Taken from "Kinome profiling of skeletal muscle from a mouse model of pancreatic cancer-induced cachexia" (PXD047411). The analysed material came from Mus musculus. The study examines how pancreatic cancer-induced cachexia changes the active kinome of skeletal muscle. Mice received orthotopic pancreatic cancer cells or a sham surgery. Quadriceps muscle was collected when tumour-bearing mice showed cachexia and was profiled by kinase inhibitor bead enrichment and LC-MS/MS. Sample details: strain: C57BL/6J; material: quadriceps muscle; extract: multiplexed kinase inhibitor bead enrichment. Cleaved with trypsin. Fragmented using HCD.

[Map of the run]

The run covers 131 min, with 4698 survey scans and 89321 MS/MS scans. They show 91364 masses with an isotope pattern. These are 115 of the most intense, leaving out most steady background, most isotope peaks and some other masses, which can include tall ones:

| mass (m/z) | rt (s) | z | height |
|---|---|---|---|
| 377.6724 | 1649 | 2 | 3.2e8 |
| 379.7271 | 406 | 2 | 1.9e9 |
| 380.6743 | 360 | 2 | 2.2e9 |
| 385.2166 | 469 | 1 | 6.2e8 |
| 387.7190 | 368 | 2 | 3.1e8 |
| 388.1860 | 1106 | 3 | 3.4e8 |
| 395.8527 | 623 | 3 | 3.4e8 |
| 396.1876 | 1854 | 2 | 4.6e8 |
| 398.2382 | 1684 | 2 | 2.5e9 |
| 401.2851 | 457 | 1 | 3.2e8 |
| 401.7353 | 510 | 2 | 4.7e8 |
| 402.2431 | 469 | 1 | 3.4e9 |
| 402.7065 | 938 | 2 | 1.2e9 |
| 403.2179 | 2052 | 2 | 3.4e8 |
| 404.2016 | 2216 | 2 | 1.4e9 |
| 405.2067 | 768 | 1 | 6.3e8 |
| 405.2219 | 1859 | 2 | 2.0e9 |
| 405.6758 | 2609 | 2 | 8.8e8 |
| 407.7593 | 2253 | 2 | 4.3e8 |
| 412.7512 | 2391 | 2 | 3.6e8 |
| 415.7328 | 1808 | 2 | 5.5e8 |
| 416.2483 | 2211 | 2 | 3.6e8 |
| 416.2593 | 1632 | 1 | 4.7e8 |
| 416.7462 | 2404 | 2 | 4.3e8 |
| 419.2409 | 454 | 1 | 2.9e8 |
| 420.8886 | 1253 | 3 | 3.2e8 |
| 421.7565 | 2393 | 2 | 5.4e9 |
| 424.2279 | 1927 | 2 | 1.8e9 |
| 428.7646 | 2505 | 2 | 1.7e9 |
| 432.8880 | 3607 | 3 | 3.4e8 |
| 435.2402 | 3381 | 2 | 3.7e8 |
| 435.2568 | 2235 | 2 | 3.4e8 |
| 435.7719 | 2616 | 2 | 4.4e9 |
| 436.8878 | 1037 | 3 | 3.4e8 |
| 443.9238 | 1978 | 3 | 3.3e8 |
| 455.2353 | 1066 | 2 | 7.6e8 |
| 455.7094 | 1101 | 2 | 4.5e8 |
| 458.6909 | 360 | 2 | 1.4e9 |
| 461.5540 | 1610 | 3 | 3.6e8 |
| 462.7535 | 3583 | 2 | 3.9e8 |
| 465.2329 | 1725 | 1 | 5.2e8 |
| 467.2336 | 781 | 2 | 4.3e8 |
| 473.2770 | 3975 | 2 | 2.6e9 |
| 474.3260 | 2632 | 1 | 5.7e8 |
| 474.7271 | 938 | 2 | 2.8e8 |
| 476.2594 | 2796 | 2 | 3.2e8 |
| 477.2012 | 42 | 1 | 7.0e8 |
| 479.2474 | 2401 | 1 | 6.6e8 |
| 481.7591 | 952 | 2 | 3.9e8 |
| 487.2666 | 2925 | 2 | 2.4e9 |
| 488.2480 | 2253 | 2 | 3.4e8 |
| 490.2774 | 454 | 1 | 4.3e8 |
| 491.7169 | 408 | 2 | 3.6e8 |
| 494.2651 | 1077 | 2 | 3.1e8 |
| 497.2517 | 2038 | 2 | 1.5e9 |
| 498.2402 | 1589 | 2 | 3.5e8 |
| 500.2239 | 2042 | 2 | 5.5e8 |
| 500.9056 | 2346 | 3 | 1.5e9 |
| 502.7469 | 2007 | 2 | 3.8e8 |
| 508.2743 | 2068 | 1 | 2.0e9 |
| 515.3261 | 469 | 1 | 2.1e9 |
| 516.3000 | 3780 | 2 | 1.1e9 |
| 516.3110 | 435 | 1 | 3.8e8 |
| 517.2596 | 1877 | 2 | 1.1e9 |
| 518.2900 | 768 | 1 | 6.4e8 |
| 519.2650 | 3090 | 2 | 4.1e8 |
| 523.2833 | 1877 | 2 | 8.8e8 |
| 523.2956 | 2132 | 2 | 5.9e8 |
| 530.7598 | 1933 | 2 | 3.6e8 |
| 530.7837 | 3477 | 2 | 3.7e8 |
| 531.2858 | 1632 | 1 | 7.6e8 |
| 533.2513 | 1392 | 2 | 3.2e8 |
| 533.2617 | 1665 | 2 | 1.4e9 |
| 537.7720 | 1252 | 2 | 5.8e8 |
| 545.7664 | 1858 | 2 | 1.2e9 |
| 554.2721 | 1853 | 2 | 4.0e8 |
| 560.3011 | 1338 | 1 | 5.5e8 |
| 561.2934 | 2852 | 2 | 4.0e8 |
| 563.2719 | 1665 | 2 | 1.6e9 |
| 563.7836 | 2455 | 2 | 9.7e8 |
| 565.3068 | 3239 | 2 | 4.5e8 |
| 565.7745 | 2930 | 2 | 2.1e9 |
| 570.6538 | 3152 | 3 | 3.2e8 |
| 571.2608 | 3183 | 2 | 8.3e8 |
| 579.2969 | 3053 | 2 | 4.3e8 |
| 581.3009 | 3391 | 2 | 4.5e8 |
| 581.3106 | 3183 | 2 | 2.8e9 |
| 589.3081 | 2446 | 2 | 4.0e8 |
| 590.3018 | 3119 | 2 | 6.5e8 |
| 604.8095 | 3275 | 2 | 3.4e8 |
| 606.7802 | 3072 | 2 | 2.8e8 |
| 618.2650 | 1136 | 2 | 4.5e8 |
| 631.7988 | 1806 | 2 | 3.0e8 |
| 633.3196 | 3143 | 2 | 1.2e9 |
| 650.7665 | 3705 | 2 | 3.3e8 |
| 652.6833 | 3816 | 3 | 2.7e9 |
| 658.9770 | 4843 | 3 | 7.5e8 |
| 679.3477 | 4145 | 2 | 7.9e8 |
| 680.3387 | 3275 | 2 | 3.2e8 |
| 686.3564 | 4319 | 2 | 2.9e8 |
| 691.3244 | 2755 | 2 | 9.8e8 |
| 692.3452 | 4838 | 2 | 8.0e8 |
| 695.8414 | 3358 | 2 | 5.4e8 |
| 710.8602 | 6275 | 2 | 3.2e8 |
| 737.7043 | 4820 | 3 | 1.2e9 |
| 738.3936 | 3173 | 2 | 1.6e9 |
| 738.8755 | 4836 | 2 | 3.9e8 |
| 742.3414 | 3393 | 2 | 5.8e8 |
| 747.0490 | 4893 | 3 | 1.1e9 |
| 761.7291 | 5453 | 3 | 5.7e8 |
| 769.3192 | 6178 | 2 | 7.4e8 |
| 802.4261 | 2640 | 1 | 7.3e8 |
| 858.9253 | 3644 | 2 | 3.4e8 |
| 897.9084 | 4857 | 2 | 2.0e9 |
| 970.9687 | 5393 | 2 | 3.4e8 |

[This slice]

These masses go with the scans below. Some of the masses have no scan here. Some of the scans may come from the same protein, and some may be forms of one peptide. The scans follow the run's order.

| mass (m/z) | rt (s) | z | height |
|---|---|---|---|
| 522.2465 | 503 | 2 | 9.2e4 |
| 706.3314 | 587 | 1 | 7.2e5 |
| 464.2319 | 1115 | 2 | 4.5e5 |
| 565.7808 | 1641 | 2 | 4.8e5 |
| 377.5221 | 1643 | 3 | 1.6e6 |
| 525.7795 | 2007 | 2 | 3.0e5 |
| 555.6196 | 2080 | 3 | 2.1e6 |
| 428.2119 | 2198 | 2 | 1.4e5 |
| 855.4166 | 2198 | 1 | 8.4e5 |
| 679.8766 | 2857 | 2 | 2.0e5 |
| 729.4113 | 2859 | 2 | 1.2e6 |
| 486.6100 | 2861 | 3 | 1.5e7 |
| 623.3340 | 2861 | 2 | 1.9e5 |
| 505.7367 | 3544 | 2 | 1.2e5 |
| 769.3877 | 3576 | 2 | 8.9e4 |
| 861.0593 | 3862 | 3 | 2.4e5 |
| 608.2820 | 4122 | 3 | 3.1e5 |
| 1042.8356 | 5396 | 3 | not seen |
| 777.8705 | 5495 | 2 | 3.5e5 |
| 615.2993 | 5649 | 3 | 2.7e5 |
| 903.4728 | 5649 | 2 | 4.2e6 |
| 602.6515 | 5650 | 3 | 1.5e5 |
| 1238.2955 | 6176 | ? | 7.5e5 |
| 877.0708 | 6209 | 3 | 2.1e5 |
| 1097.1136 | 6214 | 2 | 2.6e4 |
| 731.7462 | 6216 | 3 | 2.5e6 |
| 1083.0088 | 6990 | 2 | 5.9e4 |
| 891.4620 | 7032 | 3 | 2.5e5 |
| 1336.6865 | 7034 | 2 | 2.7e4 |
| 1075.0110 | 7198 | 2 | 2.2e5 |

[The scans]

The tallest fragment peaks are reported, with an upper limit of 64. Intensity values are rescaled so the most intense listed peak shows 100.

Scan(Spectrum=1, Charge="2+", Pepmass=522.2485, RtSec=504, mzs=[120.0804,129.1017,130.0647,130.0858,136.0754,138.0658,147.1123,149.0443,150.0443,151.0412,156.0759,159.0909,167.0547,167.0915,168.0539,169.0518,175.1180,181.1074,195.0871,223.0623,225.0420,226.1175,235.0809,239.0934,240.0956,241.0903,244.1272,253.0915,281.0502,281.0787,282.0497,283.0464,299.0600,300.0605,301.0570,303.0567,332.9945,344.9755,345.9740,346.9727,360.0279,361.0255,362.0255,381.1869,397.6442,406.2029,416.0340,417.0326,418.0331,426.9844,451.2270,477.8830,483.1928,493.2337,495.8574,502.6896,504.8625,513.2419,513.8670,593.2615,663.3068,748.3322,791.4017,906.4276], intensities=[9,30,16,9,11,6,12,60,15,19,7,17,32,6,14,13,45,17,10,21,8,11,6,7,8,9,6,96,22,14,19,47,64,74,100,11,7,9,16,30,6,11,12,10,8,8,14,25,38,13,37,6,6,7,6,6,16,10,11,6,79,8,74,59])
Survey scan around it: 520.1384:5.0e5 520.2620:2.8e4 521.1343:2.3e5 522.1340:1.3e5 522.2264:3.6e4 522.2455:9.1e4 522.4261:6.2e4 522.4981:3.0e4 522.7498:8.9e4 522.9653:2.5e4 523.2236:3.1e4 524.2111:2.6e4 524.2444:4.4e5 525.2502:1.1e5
ID: HDKPDFER (prob. 99%)
Ions assigned: 175.1180 y1, 451.2270 y3, 663.3068 y5, 791.4017 y6, 906.4276 y7, 253.0915 b2, 381.1869 b3, 593.2615 b5, 235.0809 b2-H2O, 513.2419 parent-H2O(2+), 120.0804 immonium F

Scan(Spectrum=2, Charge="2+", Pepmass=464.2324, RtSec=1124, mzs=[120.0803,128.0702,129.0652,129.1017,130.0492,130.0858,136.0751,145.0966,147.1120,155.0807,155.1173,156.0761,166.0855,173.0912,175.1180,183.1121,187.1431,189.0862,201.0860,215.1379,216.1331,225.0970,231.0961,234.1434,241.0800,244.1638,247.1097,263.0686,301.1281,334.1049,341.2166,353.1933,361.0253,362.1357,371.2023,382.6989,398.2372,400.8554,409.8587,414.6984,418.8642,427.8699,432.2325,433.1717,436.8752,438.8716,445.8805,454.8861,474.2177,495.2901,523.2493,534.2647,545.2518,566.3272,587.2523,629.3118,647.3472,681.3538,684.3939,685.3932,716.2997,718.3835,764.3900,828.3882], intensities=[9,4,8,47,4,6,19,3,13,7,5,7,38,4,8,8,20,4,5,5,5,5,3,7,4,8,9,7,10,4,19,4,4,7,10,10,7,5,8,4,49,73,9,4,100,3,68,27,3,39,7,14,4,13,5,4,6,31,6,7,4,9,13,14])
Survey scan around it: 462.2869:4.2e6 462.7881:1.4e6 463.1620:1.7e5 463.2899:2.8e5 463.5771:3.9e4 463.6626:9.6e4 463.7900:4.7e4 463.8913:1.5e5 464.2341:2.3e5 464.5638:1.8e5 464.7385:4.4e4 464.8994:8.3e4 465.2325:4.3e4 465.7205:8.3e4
ID: VM[Oxidation]DAPGPPK (prob. 99%)
Ions assigned: 147.1120 y1, 244.1638 y2, 341.2166 y3, 398.2372 y4, 495.2901 y5, 566.3272 y6, 681.3538 y7, 828.3882 y8, 414.6984 y8(2+), 247.1097 b2, 362.1357 b3, 433.1717 b4, 587.2523 b6, 129.1017 y1-H2O, 130.0858 y1-NH3, 764.3900 y8-CH4SO, 382.6989 y8-CH4SO(2+), 183.1121 b2-CH4SO, 523.2493 b6-CH4SO, 432.2325 parent-CH4SO(2+), 334.1049 int. M[Oxidation]DA

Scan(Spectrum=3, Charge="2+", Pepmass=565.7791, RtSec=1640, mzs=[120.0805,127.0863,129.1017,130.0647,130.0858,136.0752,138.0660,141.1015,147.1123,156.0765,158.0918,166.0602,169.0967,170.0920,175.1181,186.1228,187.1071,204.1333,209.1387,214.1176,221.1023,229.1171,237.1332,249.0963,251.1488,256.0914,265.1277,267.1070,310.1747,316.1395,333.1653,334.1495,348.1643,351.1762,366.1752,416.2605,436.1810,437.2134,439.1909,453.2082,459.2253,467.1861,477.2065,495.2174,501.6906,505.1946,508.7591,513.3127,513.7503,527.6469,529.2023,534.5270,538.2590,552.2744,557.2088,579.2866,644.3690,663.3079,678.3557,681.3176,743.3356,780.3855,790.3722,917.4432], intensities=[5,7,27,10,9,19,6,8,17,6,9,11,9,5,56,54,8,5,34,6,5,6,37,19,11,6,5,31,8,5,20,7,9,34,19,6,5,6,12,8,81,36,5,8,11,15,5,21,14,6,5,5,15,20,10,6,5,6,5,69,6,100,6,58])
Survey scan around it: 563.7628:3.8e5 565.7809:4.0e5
ID: NVHVEVYDR (prob. 99%)
Ions assigned: 175.1181 y1, 453.2082 y3, 552.2744 y4, 681.3176 y5, 780.3855 y6, 917.4432 y7, 459.2253 y7(2+), 508.7591 y8(2+), 214.1176 b2, 351.1762 b3, 579.2866 b5, 678.3557 b6, 158.0918 y1-NH3, 436.1810 y3-NH3, 663.3079 y5-H2O, 333.1653 b3-H2O, 334.1495 b3-NH3, 186.1228 a2, 209.1387 int. VH-CO, 229.1171 int. VE, 237.1332 int. VH, 348.1643 int. HVE-H2O, 366.1752 int. HVE, 136.0752 immonium Y

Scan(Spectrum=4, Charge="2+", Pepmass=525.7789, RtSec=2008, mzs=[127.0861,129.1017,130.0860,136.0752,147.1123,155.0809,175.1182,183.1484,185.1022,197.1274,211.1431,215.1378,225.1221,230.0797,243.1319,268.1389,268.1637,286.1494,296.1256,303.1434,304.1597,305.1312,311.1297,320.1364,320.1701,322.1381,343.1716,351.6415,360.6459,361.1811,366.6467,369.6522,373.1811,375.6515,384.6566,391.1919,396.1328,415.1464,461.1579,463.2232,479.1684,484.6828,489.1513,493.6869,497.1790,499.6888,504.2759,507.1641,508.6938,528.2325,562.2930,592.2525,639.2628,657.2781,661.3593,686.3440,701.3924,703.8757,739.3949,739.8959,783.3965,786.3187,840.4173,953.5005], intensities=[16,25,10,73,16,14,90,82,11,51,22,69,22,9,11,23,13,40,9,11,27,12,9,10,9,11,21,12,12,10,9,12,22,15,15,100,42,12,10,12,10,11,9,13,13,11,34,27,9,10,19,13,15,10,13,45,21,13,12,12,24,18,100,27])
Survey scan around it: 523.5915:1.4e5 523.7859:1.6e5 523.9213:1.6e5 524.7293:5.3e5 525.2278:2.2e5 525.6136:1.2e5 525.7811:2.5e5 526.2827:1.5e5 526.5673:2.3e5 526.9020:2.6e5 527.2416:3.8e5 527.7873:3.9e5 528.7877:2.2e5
ID: PLGPPTSPER (prob. 99%)
Ions assigned: 175.1182 y1, 304.1597 y2, 686.3440 y6, 783.3965 y7, 840.4173 y8, 953.5005 y9, 211.1431 b2, 268.1637 b3, 286.1494 y2-H2O, 183.1484 a2

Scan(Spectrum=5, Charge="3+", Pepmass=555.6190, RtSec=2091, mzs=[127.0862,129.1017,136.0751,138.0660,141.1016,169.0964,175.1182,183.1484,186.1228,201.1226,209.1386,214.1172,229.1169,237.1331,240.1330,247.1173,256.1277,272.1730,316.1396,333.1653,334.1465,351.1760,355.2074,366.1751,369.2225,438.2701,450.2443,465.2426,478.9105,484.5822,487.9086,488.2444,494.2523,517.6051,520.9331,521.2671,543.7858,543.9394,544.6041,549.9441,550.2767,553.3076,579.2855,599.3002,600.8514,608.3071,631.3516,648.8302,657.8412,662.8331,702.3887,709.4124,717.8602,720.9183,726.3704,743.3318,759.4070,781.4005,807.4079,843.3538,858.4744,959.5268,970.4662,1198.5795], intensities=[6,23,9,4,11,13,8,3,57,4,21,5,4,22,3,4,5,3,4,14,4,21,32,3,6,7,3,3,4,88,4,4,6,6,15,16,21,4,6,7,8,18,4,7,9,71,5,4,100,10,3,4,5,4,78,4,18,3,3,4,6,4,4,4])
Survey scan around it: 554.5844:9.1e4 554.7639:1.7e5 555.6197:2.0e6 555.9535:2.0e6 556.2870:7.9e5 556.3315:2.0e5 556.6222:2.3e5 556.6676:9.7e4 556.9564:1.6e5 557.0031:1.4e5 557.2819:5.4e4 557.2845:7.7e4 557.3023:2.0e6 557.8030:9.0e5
Against scan 3, the neutral mass is about 534.29 Da heavier. Recurring here: that scan's b2, b3, b5 and y1. Shifted by that mass, divided by the ion's charge: that scan's y7(2+) to 726.3704 (y12(2+) here).
ID: NVHVEVYDRPSPPR (prob. 99%)
Ions assigned: 175.1182 y1, 272.1730 y2, 369.2225 y3, 553.3076 y5, 709.4124 y6, 355.2074 y6(2+), 494.2523 y8(2+), 543.7858 y9(2+), 608.3071 y10(2+), 657.8412 y11(2+), 726.3704 y12(2+), 484.5822 y12(3+), 517.6051 y13(3+), 214.1172 b2, 351.1760 b3, 450.2443 b4, 579.2855 b5, 807.4079 y7-NH3, 970.4662 y8-NH3, 1198.5795 y10-NH3, 599.3002 y10-H2O(2+), 717.8602 y12-NH3(2+), 333.1653 b3-H2O, 334.1465 b3-NH3, 186.1228 a2, 549.9441 parent-NH3(3+), 201.1226 int. VE-CO, 209.1386 int. VH-CO, 229.1169 int. VE, 237.1331 int. VH, 366.1751 int. HVE, 465.2426 int. VHVE, 136.0751 immonium Y, 550.2767 parent-NH3(3+) isotope

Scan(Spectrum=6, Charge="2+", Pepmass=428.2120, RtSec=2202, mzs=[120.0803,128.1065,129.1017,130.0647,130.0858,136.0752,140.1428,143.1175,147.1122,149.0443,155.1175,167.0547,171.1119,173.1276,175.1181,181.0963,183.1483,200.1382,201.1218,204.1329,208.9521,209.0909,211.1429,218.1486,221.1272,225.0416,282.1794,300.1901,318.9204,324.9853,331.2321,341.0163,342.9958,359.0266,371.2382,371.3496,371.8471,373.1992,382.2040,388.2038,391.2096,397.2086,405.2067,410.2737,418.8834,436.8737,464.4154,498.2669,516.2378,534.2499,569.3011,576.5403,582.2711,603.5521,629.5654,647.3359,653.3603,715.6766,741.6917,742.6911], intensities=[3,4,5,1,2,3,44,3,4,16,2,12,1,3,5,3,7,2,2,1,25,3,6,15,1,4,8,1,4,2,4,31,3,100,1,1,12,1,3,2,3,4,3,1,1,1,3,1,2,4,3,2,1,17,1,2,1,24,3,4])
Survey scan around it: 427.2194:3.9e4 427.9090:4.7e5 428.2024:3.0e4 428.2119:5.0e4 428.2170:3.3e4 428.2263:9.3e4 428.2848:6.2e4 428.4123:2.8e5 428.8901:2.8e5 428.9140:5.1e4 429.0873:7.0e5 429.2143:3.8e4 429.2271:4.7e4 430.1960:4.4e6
ID: [Gln->pyro-Glu]-QPIETER (prob. 90%)
Ions assigned: 175.1181 y1, 405.2067 y3, 534.2499 y4, 647.3359 y5, 209.0909 b2, 516.2378 y4-H2O, 181.0963 a2

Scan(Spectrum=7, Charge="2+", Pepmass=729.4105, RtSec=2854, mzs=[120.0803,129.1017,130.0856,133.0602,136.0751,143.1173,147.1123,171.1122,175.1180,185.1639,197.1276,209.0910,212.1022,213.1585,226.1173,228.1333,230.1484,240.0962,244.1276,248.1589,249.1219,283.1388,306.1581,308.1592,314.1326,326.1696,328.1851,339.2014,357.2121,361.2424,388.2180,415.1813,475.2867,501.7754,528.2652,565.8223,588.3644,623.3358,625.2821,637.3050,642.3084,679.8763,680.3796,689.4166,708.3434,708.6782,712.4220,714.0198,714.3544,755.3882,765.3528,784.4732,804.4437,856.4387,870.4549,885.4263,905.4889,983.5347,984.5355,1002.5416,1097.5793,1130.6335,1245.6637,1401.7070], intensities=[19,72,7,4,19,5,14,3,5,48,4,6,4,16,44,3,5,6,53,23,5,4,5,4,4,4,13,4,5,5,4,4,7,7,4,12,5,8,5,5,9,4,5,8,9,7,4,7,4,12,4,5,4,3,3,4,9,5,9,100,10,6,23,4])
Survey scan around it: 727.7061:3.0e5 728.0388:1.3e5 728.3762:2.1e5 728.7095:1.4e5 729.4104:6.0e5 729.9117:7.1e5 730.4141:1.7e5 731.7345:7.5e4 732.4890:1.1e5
ID: VIDKPTDTLNITK (prob. 99%)
Ions assigned: 147.1123 y1, 248.1589 y2, 361.2424 y3, 475.2867 y4, 588.3644 y5, 689.4166 y6, 804.4437 y7, 905.4889 y8, 1002.5416 y9, 501.7754 y9(2+), 1130.6335 y10, 565.8223 y10(2+), 1245.6637 y11, 623.3358 y11(2+), 679.8763 y12(2+), 213.1585 b2, 328.1851 b3, 870.4549 b8, 983.5347 b9, 1097.5793 b10, 129.1017 y1-H2O, 130.0856 y1-NH3, 230.1484 y2-H2O, 984.5355 y9-H2O, 185.1639 a2, 228.1333 int. LN, 244.1276 int. DK, 314.1326 int. PTD, 357.2121 int. IDK, 415.1813 int. PTDT, 528.2652 int. PTDTL, 642.3084 int. PTDTLN, 680.3796 y12(2+) isotope

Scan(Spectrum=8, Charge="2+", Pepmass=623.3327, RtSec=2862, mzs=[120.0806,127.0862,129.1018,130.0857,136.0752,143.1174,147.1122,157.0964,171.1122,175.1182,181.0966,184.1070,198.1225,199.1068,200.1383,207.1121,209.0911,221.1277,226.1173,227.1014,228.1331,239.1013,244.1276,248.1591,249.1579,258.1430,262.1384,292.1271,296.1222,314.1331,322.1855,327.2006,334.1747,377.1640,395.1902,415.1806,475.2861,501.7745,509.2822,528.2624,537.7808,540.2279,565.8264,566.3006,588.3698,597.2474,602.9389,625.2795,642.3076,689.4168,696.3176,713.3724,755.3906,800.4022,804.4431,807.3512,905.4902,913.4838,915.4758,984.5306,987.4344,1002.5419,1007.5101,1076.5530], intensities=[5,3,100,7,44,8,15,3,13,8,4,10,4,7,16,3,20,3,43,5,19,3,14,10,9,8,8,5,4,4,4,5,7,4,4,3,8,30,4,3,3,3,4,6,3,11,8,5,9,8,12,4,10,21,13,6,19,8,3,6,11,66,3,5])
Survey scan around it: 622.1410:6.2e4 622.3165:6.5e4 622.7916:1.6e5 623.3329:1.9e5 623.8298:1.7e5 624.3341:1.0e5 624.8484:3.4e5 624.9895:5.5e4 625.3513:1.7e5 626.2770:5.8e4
Relative to scan 7, this peptide measures about 212.16 Da lighter. The two peak together, so the shorter may have broken off the longer in the ion source. Recurring here: that scan's y4, y5, y6, y7, y8, y9, y9(2+) and y10(2+).
ID: DKPTDTLNITK (prob. 99%)
Ions assigned: 147.1122 y1, 248.1591 y2, 475.2861 y4, 588.3698 y5, 689.4168 y6, 804.4431 y7, 905.4902 y8, 1002.5419 y9, 501.7745 y9(2+), 565.8264 y10(2+), 244.1276 b2, 129.1018 y1-H2O, 130.0857 y1-NH3, 984.5306 y9-H2O, 226.1173 b2-H2O, 227.1014 b2-NH3, 540.2279 b5-NH3, 296.1222 int. PTD-H2O, 314.1331 int. PTD, 327.2006 int. KPT, 415.1806 int. PTDT, 528.2624 int. PTDTL, 642.3076 int. PTDTLN

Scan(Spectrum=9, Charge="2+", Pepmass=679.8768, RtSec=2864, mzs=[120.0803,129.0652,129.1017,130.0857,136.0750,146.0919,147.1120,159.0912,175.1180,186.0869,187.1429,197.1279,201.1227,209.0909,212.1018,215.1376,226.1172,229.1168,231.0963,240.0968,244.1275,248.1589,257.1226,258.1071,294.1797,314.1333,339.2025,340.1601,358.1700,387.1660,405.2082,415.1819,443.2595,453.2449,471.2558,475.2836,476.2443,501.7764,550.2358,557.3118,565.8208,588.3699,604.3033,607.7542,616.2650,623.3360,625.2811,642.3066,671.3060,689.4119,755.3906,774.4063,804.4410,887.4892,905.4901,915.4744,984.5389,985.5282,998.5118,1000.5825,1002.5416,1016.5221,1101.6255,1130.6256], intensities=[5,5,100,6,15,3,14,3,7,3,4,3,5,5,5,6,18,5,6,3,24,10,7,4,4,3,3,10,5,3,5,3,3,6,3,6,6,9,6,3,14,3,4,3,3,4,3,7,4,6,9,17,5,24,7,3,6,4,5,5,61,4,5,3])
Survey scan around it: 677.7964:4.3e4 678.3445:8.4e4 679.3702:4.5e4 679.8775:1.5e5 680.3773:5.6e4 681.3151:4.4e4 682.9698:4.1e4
Relative to scan 7, the neutral mass is about 99.07 Da lighter. The two peak together, so the shorter may have broken off the longer in the ion source. Shared peaks include scan 7's y6, y7, y8, y9, y9(2+), y10, y10(2+) and y11(2+). Moved by the same mass: that scan's b3 to 229.1168 (b2 here), b10 to 998.5118 (b9 here).
ID: IDKPTDTLNITK (prob. 99%)
Ions assigned: 147.1120 y1, 248.1589 y2, 475.2836 y4, 588.3699 y5, 689.4119 y6, 804.4410 y7, 905.4901 y8, 453.2449 y8(2+), 1002.5416 y9, 501.7764 y9(2+), 1130.6256 y10, 565.8208 y10(2+), 623.3360 y11(2+), 229.1168 b2, 998.5118 b9, 129.1017 y1-H2O, 130.0857 y1-NH3, 887.4892 y8-H2O, 984.5389 y9-H2O, 557.3118 y10-NH3(2+), 339.2025 b3-H2O, 201.1227 a2, 314.1333 int. PTD, 415.1819 int. PTDT, 642.3066 int. PTDTLN

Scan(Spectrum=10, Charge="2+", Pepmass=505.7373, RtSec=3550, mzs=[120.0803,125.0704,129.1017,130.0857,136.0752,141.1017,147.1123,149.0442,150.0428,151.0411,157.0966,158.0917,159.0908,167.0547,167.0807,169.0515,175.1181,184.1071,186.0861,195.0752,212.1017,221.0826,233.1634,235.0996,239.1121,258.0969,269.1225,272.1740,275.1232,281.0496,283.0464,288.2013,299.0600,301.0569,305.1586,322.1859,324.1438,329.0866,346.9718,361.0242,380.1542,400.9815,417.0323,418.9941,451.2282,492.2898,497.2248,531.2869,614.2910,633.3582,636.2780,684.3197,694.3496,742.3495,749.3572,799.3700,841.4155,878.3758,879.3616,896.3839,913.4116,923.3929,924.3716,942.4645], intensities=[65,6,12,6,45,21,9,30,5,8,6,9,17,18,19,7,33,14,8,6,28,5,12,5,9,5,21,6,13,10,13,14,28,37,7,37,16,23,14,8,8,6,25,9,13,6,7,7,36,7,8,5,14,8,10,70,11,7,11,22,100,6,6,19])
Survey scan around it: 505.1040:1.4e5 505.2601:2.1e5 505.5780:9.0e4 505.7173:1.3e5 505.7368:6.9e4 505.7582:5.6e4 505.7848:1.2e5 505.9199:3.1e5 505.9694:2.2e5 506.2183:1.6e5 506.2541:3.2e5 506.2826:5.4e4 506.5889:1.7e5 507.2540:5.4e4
ID: PNGQYEFR (prob. 99%)
Ions assigned: 175.1181 y1, 322.1859 y2, 451.2282 y3, 614.2910 y4, 742.3495 y5, 799.3700 y6, 913.4116 y7, 212.1017 b2, 269.1225 b3, 158.0917 y1-NH3, 305.1586 y2-NH3, 896.3839 y7-NH3, 195.0752 b2-NH3, 380.1542 b4-NH3, 184.1071 a2, 497.2248 parent-NH3(2+), 186.0861 int. GQ, 120.0803 immonium F, 136.0752 immonium Y

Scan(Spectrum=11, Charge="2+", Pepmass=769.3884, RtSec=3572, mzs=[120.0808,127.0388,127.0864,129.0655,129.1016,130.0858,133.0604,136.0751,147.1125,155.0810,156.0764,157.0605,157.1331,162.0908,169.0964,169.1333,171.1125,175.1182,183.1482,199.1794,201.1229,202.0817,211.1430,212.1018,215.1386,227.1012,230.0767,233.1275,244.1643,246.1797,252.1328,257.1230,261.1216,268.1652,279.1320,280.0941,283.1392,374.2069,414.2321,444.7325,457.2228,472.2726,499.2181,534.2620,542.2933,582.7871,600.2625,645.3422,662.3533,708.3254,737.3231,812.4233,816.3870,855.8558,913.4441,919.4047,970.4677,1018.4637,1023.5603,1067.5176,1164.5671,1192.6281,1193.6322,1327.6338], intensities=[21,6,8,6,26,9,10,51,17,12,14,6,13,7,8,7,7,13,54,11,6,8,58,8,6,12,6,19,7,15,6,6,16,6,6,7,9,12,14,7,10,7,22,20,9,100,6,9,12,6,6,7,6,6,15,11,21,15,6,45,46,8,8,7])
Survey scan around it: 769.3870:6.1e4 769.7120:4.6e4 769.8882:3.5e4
ID: PIYPPGPPSC[Carbamidomethyl]PEVK (prob. 99%)
Ions assigned: 147.1125 y1, 246.1797 y2, 472.2726 y4, 816.3870 y7, 913.4441 y8, 457.2228 y8(2+), 970.4677 y9, 1067.5176 y10, 534.2620 y10(2+), 1164.5671 y11, 582.7871 y11(2+), 1327.6338 y12, 211.1430 b2, 374.2069 b3, 129.1016 y1-H2O, 130.0858 y1-NH3, 183.1482 a2, 127.0864 int. PG-CO, 155.0810 int. PG, 227.1012 int. PE, 233.1275 int. YP-CO, 252.1328 int. PPG, 261.1216 int. YP, 136.0751 immonium Y

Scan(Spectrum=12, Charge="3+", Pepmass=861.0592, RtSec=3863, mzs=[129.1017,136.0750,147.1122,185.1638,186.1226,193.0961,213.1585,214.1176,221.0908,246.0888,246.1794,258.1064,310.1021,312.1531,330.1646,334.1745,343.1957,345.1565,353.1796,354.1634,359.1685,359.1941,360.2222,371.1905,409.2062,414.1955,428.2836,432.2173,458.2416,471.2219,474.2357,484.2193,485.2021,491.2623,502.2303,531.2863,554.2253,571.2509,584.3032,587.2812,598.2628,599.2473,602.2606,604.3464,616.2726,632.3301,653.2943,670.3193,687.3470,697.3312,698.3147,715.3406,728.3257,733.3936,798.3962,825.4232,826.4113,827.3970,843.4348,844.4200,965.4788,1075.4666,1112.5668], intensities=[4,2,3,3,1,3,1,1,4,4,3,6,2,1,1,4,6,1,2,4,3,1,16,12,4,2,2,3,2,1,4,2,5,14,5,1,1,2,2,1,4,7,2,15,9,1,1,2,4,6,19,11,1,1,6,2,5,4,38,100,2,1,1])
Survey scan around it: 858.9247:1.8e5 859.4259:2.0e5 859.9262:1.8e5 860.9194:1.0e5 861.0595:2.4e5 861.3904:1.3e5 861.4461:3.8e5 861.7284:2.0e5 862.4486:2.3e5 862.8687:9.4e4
ID: GYIVEM[Oxidation]QEEGTTDWKPVNEPDK (prob. 90%)
Ions assigned: 147.1122 y1, 359.1941 y3, 798.3962 y7, 1112.5668 y9, 221.0908 b2, 334.1745 b3, 129.1017 y1-H2O, 193.0961 a2, 136.0750 immonium Y

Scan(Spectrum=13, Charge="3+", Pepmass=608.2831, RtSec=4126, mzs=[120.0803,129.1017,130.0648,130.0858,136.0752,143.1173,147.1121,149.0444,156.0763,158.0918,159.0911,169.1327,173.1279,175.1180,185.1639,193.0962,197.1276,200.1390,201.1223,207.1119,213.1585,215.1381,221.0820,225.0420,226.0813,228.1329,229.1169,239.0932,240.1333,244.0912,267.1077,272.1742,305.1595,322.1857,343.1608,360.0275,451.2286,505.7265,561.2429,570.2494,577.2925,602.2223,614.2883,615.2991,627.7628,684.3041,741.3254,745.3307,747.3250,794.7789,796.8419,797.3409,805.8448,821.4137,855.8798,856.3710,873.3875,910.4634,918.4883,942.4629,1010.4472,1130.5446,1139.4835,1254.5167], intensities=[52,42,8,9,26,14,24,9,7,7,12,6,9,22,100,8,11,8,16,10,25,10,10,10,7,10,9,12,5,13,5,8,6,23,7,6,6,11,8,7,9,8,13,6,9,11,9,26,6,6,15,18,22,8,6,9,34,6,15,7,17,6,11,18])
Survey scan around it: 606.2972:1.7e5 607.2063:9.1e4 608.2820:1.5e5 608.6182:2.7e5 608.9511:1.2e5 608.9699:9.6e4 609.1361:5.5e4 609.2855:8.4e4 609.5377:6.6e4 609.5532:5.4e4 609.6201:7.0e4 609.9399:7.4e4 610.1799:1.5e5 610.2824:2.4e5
ID: LVENLDEHQMYEFR (prob. 99%)
Ions assigned: 175.1180 y1, 322.1857 y2, 451.2286 y3, 614.2883 y4, 745.3307 y5, 873.3875 y6, 1010.4472 y7, 505.7265 y7(2+), 1139.4835 y8, 570.2494 y8(2+), 1254.5167 y9, 627.7628 y9(2+), 684.3041 y10(2+), 741.3254 y11(2+), 805.8448 y12(2+), 213.1585 b2, 158.0918 y1-NH3, 305.1595 y2-NH3, 561.2429 y8-H2O(2+), 796.8419 y12-H2O(2+), 185.1639 a2, 200.1390 int. NL-CO, 201.1223 int. VE-CO, 226.0813 int. EN-H2O, 228.1329 int. NL, 229.1169 int. VE, 244.0912 int. EN, 267.1077 int. EH, 343.1608 int. VEN, 120.0803 immonium F, 136.0752 immonium Y, 797.3409 y12-H2O(2+) isotope

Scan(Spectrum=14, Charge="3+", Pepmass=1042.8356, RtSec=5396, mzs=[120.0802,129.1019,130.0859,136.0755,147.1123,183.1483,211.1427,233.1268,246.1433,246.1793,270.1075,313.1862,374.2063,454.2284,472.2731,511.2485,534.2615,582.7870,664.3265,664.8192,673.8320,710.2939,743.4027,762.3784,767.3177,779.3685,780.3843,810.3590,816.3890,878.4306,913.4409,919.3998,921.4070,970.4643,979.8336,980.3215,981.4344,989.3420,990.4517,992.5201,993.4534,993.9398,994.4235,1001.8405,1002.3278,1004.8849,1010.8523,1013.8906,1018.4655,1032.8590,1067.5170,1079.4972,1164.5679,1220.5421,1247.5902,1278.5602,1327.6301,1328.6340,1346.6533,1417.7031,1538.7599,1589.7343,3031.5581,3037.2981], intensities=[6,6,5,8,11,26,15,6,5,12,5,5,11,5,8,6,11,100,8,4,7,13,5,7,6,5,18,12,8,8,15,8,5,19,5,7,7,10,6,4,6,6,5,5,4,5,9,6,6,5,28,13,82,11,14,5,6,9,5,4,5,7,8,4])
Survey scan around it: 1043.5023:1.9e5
Compared with scan 11, this peptide measures about 1588.72 Da heavier. Recurring here: that scan's y7, y8, y9, y10, y10(2+), y11, y11(2+) and y12.
ID: AAGIGPPSEPSDPAVAGDPIYPPGPPSC[Carbamidomethyl]PEVK (prob. 99%)
Ions assigned: 147.1123 y1, 246.1793 y2, 472.2731 y4, 816.3890 y7, 913.4409 y8, 970.4643 y9, 1067.5170 y10, 534.2615 y10(2+), 1164.5679 y11, 582.7870 y11(2+), 1327.6301 y12, 313.1862 b4, 780.3843 b9, 1079.4972 b12, 1247.5902 b14, 1346.6533 b15, 1417.7031 b16, 1589.7343 b18, 129.1019 y1-H2O, 130.0859 y1-NH3, 762.3784 b9-H2O, 1328.6340 b15-H2O, 183.1483 int. PI-CO, 211.1427 int. PI, 270.1075 int. GDP, 374.2063 int. PIY, 511.2485 int. PAVAGD, 136.0755 immonium Y

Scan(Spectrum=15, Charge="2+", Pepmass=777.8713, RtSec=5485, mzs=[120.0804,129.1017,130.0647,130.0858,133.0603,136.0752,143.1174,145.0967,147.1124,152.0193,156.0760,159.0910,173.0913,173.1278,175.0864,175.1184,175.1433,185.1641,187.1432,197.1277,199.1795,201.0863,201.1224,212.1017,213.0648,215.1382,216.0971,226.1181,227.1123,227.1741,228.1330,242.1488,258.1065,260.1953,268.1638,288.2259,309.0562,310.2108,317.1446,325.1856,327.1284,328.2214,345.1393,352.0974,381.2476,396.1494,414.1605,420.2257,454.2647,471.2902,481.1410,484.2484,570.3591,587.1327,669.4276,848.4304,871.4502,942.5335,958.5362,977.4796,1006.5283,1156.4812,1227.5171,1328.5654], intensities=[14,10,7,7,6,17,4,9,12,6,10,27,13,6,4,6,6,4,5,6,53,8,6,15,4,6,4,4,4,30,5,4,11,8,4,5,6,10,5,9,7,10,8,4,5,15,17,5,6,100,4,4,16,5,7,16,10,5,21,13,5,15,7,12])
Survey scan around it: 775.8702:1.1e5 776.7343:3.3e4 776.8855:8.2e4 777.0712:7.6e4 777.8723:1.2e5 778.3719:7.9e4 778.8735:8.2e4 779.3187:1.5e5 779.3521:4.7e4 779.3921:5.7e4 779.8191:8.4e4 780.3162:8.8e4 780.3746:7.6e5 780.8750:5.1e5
ID: LLTAC[Carbamidomethyl]EC[Carbamidomethyl]VVPNLK plus a potassium ion in place of a proton (+37.956 Da), site not determined (prob. 90%)
Ions assigned: 147.1124 y1, 260.1953 y2, 471.2902 y4, 570.3591 y5, 669.4276 y6, 1156.4812 y9, 1227.5171 y10, 1328.5654 y11, 227.1741 b2, 328.2214 b3, 129.1017 y1-H2O, 130.0858 y1-NH3, 454.2647 y4-NH3, 310.2108 b3-H2O, 381.2476 b4-H2O, 199.1795 a2, 145.0967 int. TA-CO, 173.0913 int. TA, 187.1432 int. LT-CO, 197.1277 int. VP, 212.1017 int. PN, 215.1382 int. LT, 228.1330 int. NL, 325.1856 int. PNL, 587.1327 int. C[Carbamidomethyl]E[Cation:K]C[Carbamidomethyl]V

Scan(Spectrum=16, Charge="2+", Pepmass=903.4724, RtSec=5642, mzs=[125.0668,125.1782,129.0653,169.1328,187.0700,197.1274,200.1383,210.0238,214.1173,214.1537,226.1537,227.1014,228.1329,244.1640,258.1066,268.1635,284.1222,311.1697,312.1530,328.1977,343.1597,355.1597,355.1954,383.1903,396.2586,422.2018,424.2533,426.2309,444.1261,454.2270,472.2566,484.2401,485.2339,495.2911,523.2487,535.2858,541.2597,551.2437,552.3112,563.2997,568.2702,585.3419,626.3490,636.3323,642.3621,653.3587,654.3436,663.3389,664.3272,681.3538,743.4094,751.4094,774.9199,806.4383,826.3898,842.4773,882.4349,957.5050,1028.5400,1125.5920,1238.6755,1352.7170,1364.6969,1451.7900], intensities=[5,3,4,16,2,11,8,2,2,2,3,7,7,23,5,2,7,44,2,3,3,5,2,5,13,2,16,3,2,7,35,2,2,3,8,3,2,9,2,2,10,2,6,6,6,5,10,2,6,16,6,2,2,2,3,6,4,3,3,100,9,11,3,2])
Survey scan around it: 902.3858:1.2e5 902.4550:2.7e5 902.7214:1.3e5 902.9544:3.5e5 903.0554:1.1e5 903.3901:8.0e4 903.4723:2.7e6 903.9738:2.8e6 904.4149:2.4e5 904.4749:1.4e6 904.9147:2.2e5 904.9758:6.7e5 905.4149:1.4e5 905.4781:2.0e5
ID: AGEPVNIPADVTGLPMPK (prob. 99%)
Ions assigned: 244.1640 y2, 472.2566 y4, 585.3419 y5, 642.3621 y6, 743.4094 y7, 842.4773 y8, 957.5050 y9, 1028.5400 y10, 1125.5920 y11, 563.2997 y11(2+), 1238.6755 y12, 1352.7170 y13, 1451.7900 y14, 774.9199 y15(2+), 129.0653 b2, 258.1066 b3, 355.1597 b4, 454.2270 b5, 568.2702 b6, 681.3538 b7, 226.1537 y2-H2O, 551.2437 b6-NH3, 663.3389 b7-H2O, 664.3272 b7-NH3, 426.2309 a5, 653.3587 a7, 169.1328 int. PV-CO, 187.0700 int. GE, 197.1274 int. PV, 200.1383 int. NI-CO, 214.1173 int. VN, 227.1014 int. EP, 228.1329 int. NI, 268.1635 int. GLP, 284.1222 int. GEP, 311.1697 int. PVN, 383.1903 int. GEPV, 424.2533 int. PVNI, 484.2401 int. PADVT, 541.2597 int. PADVTG

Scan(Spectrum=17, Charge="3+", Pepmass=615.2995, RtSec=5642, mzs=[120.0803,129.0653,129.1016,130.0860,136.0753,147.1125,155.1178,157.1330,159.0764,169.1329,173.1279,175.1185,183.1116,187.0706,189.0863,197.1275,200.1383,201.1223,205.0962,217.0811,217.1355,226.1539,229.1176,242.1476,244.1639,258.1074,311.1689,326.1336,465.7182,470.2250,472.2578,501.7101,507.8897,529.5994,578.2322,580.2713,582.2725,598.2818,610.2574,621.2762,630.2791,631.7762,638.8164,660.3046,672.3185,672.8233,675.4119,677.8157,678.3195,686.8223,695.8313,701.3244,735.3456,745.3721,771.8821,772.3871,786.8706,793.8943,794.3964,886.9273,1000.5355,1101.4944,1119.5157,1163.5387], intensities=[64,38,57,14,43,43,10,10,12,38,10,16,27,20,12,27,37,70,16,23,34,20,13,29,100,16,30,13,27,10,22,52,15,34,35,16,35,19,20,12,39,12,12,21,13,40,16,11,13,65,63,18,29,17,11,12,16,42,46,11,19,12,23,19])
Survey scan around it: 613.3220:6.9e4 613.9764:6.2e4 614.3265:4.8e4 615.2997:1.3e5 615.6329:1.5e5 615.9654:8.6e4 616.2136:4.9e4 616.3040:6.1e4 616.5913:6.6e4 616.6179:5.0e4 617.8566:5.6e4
Relative to scan 16, this peptide measures about 37.95 Da heavier. The peaks in common include scan 16's b2, b3, y2 and y4. Moved by the same mass, divided by the ion's charge: scan 16's y11 to 1163.5387, y11(2+) to 582.2725, y15(2+) to 793.8943.
ID: AGEPVNIPADVTGLPMPK and a calcium ion in place of two protons (+37.947 Da), position not fixed by the fragments (prob. 90%)
Ions assigned: 147.1125 y1, 244.1639 y2, 472.2578 y4, 1163.5387 y11, 582.2725 y11(2+), 638.8164 y12(2+), 695.8313 y13(2+), 745.3721 y14(2+), 793.8943 y15(2+), 529.5994 y15(3+), 886.9273 y17(2+), 129.0653 b2, 258.1074 b3, 1101.4944 b11, 129.1016 y1-H2O, 130.0860 y1-NH3, 226.1539 y2-H2O, 686.8223 y13-H2O(2+), 311.1689 int. PVN, 794.3964 y15(2+) isotope

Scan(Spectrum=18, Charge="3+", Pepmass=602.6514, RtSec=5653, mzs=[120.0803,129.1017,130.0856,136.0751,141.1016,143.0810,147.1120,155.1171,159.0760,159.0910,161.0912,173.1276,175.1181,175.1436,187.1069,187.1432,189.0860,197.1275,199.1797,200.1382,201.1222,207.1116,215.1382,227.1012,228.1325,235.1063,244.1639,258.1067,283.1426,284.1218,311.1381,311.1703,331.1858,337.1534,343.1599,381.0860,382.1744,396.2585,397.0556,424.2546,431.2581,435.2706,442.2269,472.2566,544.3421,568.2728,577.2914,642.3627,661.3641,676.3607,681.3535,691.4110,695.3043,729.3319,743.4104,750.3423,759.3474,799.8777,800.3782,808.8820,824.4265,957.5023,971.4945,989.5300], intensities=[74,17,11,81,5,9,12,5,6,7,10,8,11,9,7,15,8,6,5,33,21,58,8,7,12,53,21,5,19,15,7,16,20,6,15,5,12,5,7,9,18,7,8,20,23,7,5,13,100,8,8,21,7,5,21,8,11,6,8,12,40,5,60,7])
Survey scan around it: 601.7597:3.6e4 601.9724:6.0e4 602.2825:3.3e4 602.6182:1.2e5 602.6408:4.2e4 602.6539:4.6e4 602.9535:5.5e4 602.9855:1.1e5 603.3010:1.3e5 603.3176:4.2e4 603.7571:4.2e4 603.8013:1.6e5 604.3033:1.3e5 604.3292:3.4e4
Same neutral mass as scan 16, in a different charge state and at about the same time. The peaks in common include that scan's b3, b6, b7, y2, y4, y6, y7 and y9.
ID: AGEPVNIPADVTGLPMPK (prob. 90%)
Ions assigned: 147.1120 y1, 244.1639 y2, 472.2566 y4, 642.3627 y6, 743.4104 y7, 957.5023 y9, 258.1067 b3, 568.2728 b6, 681.3535 b7, 129.1017 y1-H2O, 130.0856 y1-NH3, 337.1534 b4-H2O

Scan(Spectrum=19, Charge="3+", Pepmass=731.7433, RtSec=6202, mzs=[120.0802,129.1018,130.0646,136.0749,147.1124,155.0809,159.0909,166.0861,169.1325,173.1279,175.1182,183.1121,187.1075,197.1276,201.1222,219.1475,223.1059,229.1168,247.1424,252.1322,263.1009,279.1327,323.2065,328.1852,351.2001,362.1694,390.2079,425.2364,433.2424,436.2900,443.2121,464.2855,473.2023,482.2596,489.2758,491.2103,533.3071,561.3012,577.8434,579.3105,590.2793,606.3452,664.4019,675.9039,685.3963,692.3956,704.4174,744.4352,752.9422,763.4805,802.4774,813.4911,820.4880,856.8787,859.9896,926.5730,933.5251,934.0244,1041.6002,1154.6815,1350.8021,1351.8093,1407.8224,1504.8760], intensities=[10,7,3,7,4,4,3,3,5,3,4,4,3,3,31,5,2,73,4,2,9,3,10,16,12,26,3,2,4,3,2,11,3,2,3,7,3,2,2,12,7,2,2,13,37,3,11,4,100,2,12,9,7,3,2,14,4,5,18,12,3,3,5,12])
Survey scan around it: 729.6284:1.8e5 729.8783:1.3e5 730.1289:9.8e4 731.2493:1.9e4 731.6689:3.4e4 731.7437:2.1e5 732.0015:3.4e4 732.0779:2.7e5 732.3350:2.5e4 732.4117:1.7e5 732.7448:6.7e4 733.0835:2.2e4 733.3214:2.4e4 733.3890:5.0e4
ID: VEVFDVPGPVLDLKPVVTNR (prob. 99%)
Ions assigned: 175.1182 y1, 390.2079 y3, 489.2758 y4, 685.3963 y6, 813.4911 y7, 926.5730 y8, 1041.6002 y9, 1154.6815 y10, 577.8434 y10(2+), 1350.8021 y12, 675.9039 y12(2+), 1407.8224 y13, 704.4174 y13(2+), 1504.8760 y14, 752.9422 y14(2+), 802.4774 y15(2+), 859.9896 y16(2+), 933.5251 y17(2+), 229.1168 b2, 328.1852 b3, 590.2793 b5, 744.4352 y14-NH3(2+), 201.1222 a2, 155.0809 int. PG, 169.1325 int. VP-CO, 197.1276 int. VP, 219.1475 int. VF-CO, 247.1424 int. VF, 252.1322 int. PGP, 263.1009 int. FD, 351.2001 int. VPGP, 362.1694 int. VFD, 425.2364 int. PVLD, 464.2855 int. PGPVL, 491.2103 int. EVFD, 579.3105 int. PGPVLD, 120.0802 immonium F, 934.0244 y17(2+) isotope, 1351.8093 y12 isotope

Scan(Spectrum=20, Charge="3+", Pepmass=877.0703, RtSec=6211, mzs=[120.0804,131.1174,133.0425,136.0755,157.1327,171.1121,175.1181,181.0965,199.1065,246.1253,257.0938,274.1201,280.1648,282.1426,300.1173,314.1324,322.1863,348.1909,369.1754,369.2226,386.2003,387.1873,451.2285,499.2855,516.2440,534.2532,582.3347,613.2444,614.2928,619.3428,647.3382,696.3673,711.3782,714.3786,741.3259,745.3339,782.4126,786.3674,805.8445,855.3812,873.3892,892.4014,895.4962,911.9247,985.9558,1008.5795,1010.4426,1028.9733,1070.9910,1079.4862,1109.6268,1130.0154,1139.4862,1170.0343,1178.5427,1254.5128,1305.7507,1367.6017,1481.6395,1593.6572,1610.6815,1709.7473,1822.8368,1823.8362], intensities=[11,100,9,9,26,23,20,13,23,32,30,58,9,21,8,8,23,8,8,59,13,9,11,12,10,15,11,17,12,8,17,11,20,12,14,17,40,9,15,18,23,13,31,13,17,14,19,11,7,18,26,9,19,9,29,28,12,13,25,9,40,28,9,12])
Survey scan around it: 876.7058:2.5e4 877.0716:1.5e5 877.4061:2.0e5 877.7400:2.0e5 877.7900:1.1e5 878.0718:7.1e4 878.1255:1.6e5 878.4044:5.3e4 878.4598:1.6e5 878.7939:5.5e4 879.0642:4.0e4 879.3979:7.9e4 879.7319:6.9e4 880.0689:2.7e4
Against scan 13, the neutral mass is about 806.36 Da heavier. The peaks in common include that scan's y4, y5, y6, y7, y8, y9, y11(2+) and y12(2+).
ID: LC[Carbamidomethyl]PTTSFLVENLDEHQMYEFR (prob. 99%)
Ions assigned: 175.1181 y1, 322.1863 y2, 451.2285 y3, 614.2928 y4, 745.3339 y5, 873.3892 y6, 1010.4426 y7, 1139.4862 y8, 1254.5128 y9, 1367.6017 y10, 1481.6395 y11, 741.3259 y11(2+), 1610.6815 y12, 805.8445 y12(2+), 1709.7473 y13, 855.3812 y13(2+), 1822.8368 y14, 911.9247 y14(2+), 1028.9733 y16(2+), 1079.4862 y17(2+), 1130.0154 y18(2+), 1178.5427 y19(2+), 274.1201 b2, 1593.6572 y12-NH3, 1070.9910 y17-NH3(2+), 1170.0343 y19-NH3(2+), 246.1253 a2, 171.1121 int. PT-CO, 181.0965 int. PT-H2O, 199.1065 int. PT, 348.1909 int. SFL, 387.1873 int. PTTS, 534.2532 int. PTTSF, 647.3382 int. PTTSFL, 120.0804 immonium F, 133.0425 immonium C(cam), 136.0755 immonium Y, 1823.8362 y14 isotope
Probable second peptide in the scan: TAVNISQPSEPSDPVTILAENVPPR/3 at m/z 877.79, with 369.2226 y3, 386.2003 b4, 499.2855 b5, 582.3347 y5, 711.3782 y6, 714.3786 b7, 782.4126 y7, 895.4962 y8, 1008.5795 y9, 1109.6268 y10, 1305.7507 y12

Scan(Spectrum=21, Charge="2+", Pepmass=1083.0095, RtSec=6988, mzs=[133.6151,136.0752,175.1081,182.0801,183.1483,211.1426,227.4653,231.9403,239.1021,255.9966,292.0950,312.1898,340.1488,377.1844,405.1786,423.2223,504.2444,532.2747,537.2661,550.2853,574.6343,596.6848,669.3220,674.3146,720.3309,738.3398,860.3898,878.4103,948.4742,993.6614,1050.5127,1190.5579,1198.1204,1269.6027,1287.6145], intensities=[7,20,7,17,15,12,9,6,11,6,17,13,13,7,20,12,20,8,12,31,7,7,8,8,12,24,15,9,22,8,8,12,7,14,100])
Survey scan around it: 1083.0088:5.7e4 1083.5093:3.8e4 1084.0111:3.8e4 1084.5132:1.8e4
ID: GSM[Oxidation]LVSWTPPLDNGGSPITGY (prob. 90%)
Ions assigned: 182.0801 y1, 239.1021 y2, 340.1488 y3, 550.2853 y5, 1190.5579 y12, 1287.6145 y13, 292.0950 b3, 405.1786 b4, 504.2444 b5, 878.4103 b8, 532.2747 y5-H2O, 1269.6027 y13-H2O, 860.3898 b8-H2O, 377.1844 a4, 183.1483 int. PL-CO, 211.1426 int. PL, 312.1898 int. PIT, 423.2223 int. PPLD, 537.2661 int. PPLDN, 136.0752 immonium Y

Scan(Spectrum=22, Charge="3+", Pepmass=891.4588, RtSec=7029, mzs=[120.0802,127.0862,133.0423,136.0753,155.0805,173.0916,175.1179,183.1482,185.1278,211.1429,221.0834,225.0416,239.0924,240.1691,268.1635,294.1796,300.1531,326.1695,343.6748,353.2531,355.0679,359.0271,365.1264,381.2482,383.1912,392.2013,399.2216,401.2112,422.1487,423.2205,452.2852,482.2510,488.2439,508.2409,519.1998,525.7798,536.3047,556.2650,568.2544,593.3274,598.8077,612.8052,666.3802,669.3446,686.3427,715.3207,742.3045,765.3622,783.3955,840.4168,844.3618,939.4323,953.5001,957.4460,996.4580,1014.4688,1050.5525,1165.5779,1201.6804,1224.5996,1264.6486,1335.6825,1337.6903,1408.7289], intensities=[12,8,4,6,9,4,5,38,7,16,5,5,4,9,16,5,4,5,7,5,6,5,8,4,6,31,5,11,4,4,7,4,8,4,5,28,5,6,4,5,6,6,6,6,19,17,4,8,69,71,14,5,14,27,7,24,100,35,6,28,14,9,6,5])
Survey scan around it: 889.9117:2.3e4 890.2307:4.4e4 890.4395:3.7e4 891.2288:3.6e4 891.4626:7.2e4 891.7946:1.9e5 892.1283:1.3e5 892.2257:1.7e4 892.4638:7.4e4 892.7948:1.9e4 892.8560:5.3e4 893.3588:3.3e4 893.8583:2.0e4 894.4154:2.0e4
Relative to scan 4, this peptide measures about 1621.81 Da heavier. The peaks in common include that scan's y1, y6, y7, y8 and y9.
ID: FGC[Carbamidomethyl]GPPVEIGPILAVDPLGPPTSPER (prob. 99%)
Ions assigned: 175.1179 y1, 401.2112 y3, 488.2439 y4, 686.3427 y6, 343.6748 y6(2+), 783.3955 y7, 392.2013 y7(2+), 840.4168 y8, 953.5001 y9, 1050.5525 y10, 525.7798 y10(2+), 1165.5779 y11, 1264.6486 y12, 1335.6825 y13, 365.1264 b3, 422.1487 b4, 519.1998 b5, 715.3207 b7, 844.3618 b8, 957.4460 b9, 1014.4688 b10, 1224.5996 b12, 1337.6903 b13, 1408.7289 b14, 939.4323 b9-H2O, 996.4580 b10-H2O, 127.0862 int. GP-CO, 155.0805 int. GP, 183.1482 int. PI-CO, 185.1278 int. LA, 211.1429 int. PI, 268.1635 int. IGP, 294.1796 int. PPV, 300.1531 int. EIG, 326.1695 int. PVE, 381.2482 int. IGPI, 383.1912 int. AVDP, 399.2216 int. VEIG, 423.2205 int. PPVE, 536.3047 int. PPVEI, 593.3274 int. PPVEIG, 120.0802 immonium F, 133.0423 immonium C(cam)

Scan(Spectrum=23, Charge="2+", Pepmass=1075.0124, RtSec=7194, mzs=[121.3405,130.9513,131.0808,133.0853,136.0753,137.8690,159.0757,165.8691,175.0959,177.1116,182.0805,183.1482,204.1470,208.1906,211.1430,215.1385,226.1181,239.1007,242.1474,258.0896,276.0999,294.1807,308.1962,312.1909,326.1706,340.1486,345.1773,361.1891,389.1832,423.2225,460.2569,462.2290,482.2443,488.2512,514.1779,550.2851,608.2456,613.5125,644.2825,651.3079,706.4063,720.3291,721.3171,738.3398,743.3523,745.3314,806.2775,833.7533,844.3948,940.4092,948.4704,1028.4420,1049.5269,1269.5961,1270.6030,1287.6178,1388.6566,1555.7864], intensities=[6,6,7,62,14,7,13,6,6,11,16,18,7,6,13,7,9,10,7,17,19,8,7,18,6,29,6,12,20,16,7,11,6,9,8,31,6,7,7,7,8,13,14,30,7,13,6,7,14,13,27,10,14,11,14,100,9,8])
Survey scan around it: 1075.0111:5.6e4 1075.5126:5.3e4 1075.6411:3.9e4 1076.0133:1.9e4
Against scan 21, this peptide measures about 15.99 Da lighter. The peaks in common include scan 21's y1, y2, y3, y5 and y13. Moved by the same mass: that scan's b3 to 276.0999, b4 to 389.1832, b5 to 488.2512.
ID: GSMLVSWTPPLDNGGSPITGY (prob. 90%)
Ions assigned: 182.0805 y1, 239.1007 y2, 340.1486 y3, 550.2851 y5, 1287.6178 y13, 1388.6566 y14, 276.0999 b3, 389.1832 b4, 488.2512 b5, 1269.5961 y13-H2O, 258.0896 b3-H2O, 743.3523 b7-H2O, 844.3948 b8-H2O, 361.1891 a4, 460.2569 a5, 294.1807 int. PIT-H2O, 308.1962 int. PPL, 312.1909 int. PIT, 326.1706 int. PLD, 423.2225 int. PPLD, 136.0753 immonium Y, 1270.6030 y13-H2O isotope

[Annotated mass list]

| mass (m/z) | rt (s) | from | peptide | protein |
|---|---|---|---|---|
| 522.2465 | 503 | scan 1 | HDKPDFER | Ttn |
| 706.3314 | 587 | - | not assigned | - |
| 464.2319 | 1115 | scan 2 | VM[Oxidation]DAPGPPK | Ttn |
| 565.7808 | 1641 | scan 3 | NVHVEVYDR | Ttn |
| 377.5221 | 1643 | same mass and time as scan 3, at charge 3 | NVHVEVYDR | Ttn |
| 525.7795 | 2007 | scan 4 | PLGPPTSPER | Ttn |
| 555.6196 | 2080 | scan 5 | NVHVEVYDRPSPPR | Ttn |
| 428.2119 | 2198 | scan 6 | [Gln->pyro-Glu]-QPIETER | Ttn |
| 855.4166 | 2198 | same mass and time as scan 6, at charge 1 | [Gln->pyro-Glu]-QPIETER | Ttn |
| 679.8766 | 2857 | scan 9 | IDKPTDTLNITK | Ttn |
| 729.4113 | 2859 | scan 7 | VIDKPTDTLNITK | Ttn |
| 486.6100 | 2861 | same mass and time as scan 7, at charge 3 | VIDKPTDTLNITK | Ttn |
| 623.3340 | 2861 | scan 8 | DKPTDTLNITK | Ttn |
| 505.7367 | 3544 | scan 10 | PNGQYEFR | Ttn |
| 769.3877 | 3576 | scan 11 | PIYPPGPPSC[Carbamidomethyl]PEVK | Ttn |
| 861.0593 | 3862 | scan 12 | GYIVEM[Oxidation]QEEGTTDWKPVNEPDK | Ttn |
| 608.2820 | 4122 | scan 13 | LVENLDEHQMYEFR | Ttn |
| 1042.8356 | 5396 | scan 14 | AAGIGPPSEPSDPAVAGDPIYPPGPPSC[Carbamidomethyl]PEVK | Ttn |
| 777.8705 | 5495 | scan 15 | LLTAC[Carbamidomethyl]EC[Carbamidomethyl]VVPNLK with a potassium ion in place of a proton (+37.956 Da); the site is not settled | Ttn |
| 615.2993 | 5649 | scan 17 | AGEPVNIPADVTGLPMPK + a calcium ion in place of two protons (+37.947 Da) (site open) | Ttn |
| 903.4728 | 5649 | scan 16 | AGEPVNIPADVTGLPMPK | Ttn |
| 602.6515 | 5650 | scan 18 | AGEPVNIPADVTGLPMPK | Ttn |
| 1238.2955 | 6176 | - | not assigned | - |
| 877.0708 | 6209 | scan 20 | LC[Carbamidomethyl]PTTSFLVENLDEHQMYEFR | Ttn |
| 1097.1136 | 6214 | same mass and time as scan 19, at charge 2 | VEVFDVPGPVLDLKPVVTNR | Ttn |
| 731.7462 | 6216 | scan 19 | VEVFDVPGPVLDLKPVVTNR | Ttn |
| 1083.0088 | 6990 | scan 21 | GSM[Oxidation]LVSWTPPLDNGGSPITGY | Ttn |
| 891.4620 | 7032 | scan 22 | FGC[Carbamidomethyl]GPPVEIGPILAVDPLGPPTSPER | Ttn |
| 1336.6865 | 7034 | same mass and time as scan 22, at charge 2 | FGC[Carbamidomethyl]GPPVEIGPILAVDPLGPPTSPER | Ttn |
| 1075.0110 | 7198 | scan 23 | GSMLVSWTPPLDNGGSPITGY | Ttn |

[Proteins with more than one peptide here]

- Scans 1, 2, 3, 4, 5, 6, 7, 8, 9, 10, 11, 12, 13, 14, 15, 16, 17, 18, 19, 20, 21, 22 and 23: 20 peptides of Titin (Ttn, A2ASS6). These scans cover residues 16980-16999, 17034-17040, 17064-17089, 17125-17132, 17137-17157, 17201-17218, 17227-17239, 17278-17291, 17354-17361, 17402-17422, 17472-17503, 17527-17561 and 17697-17705 of its 35213 residues.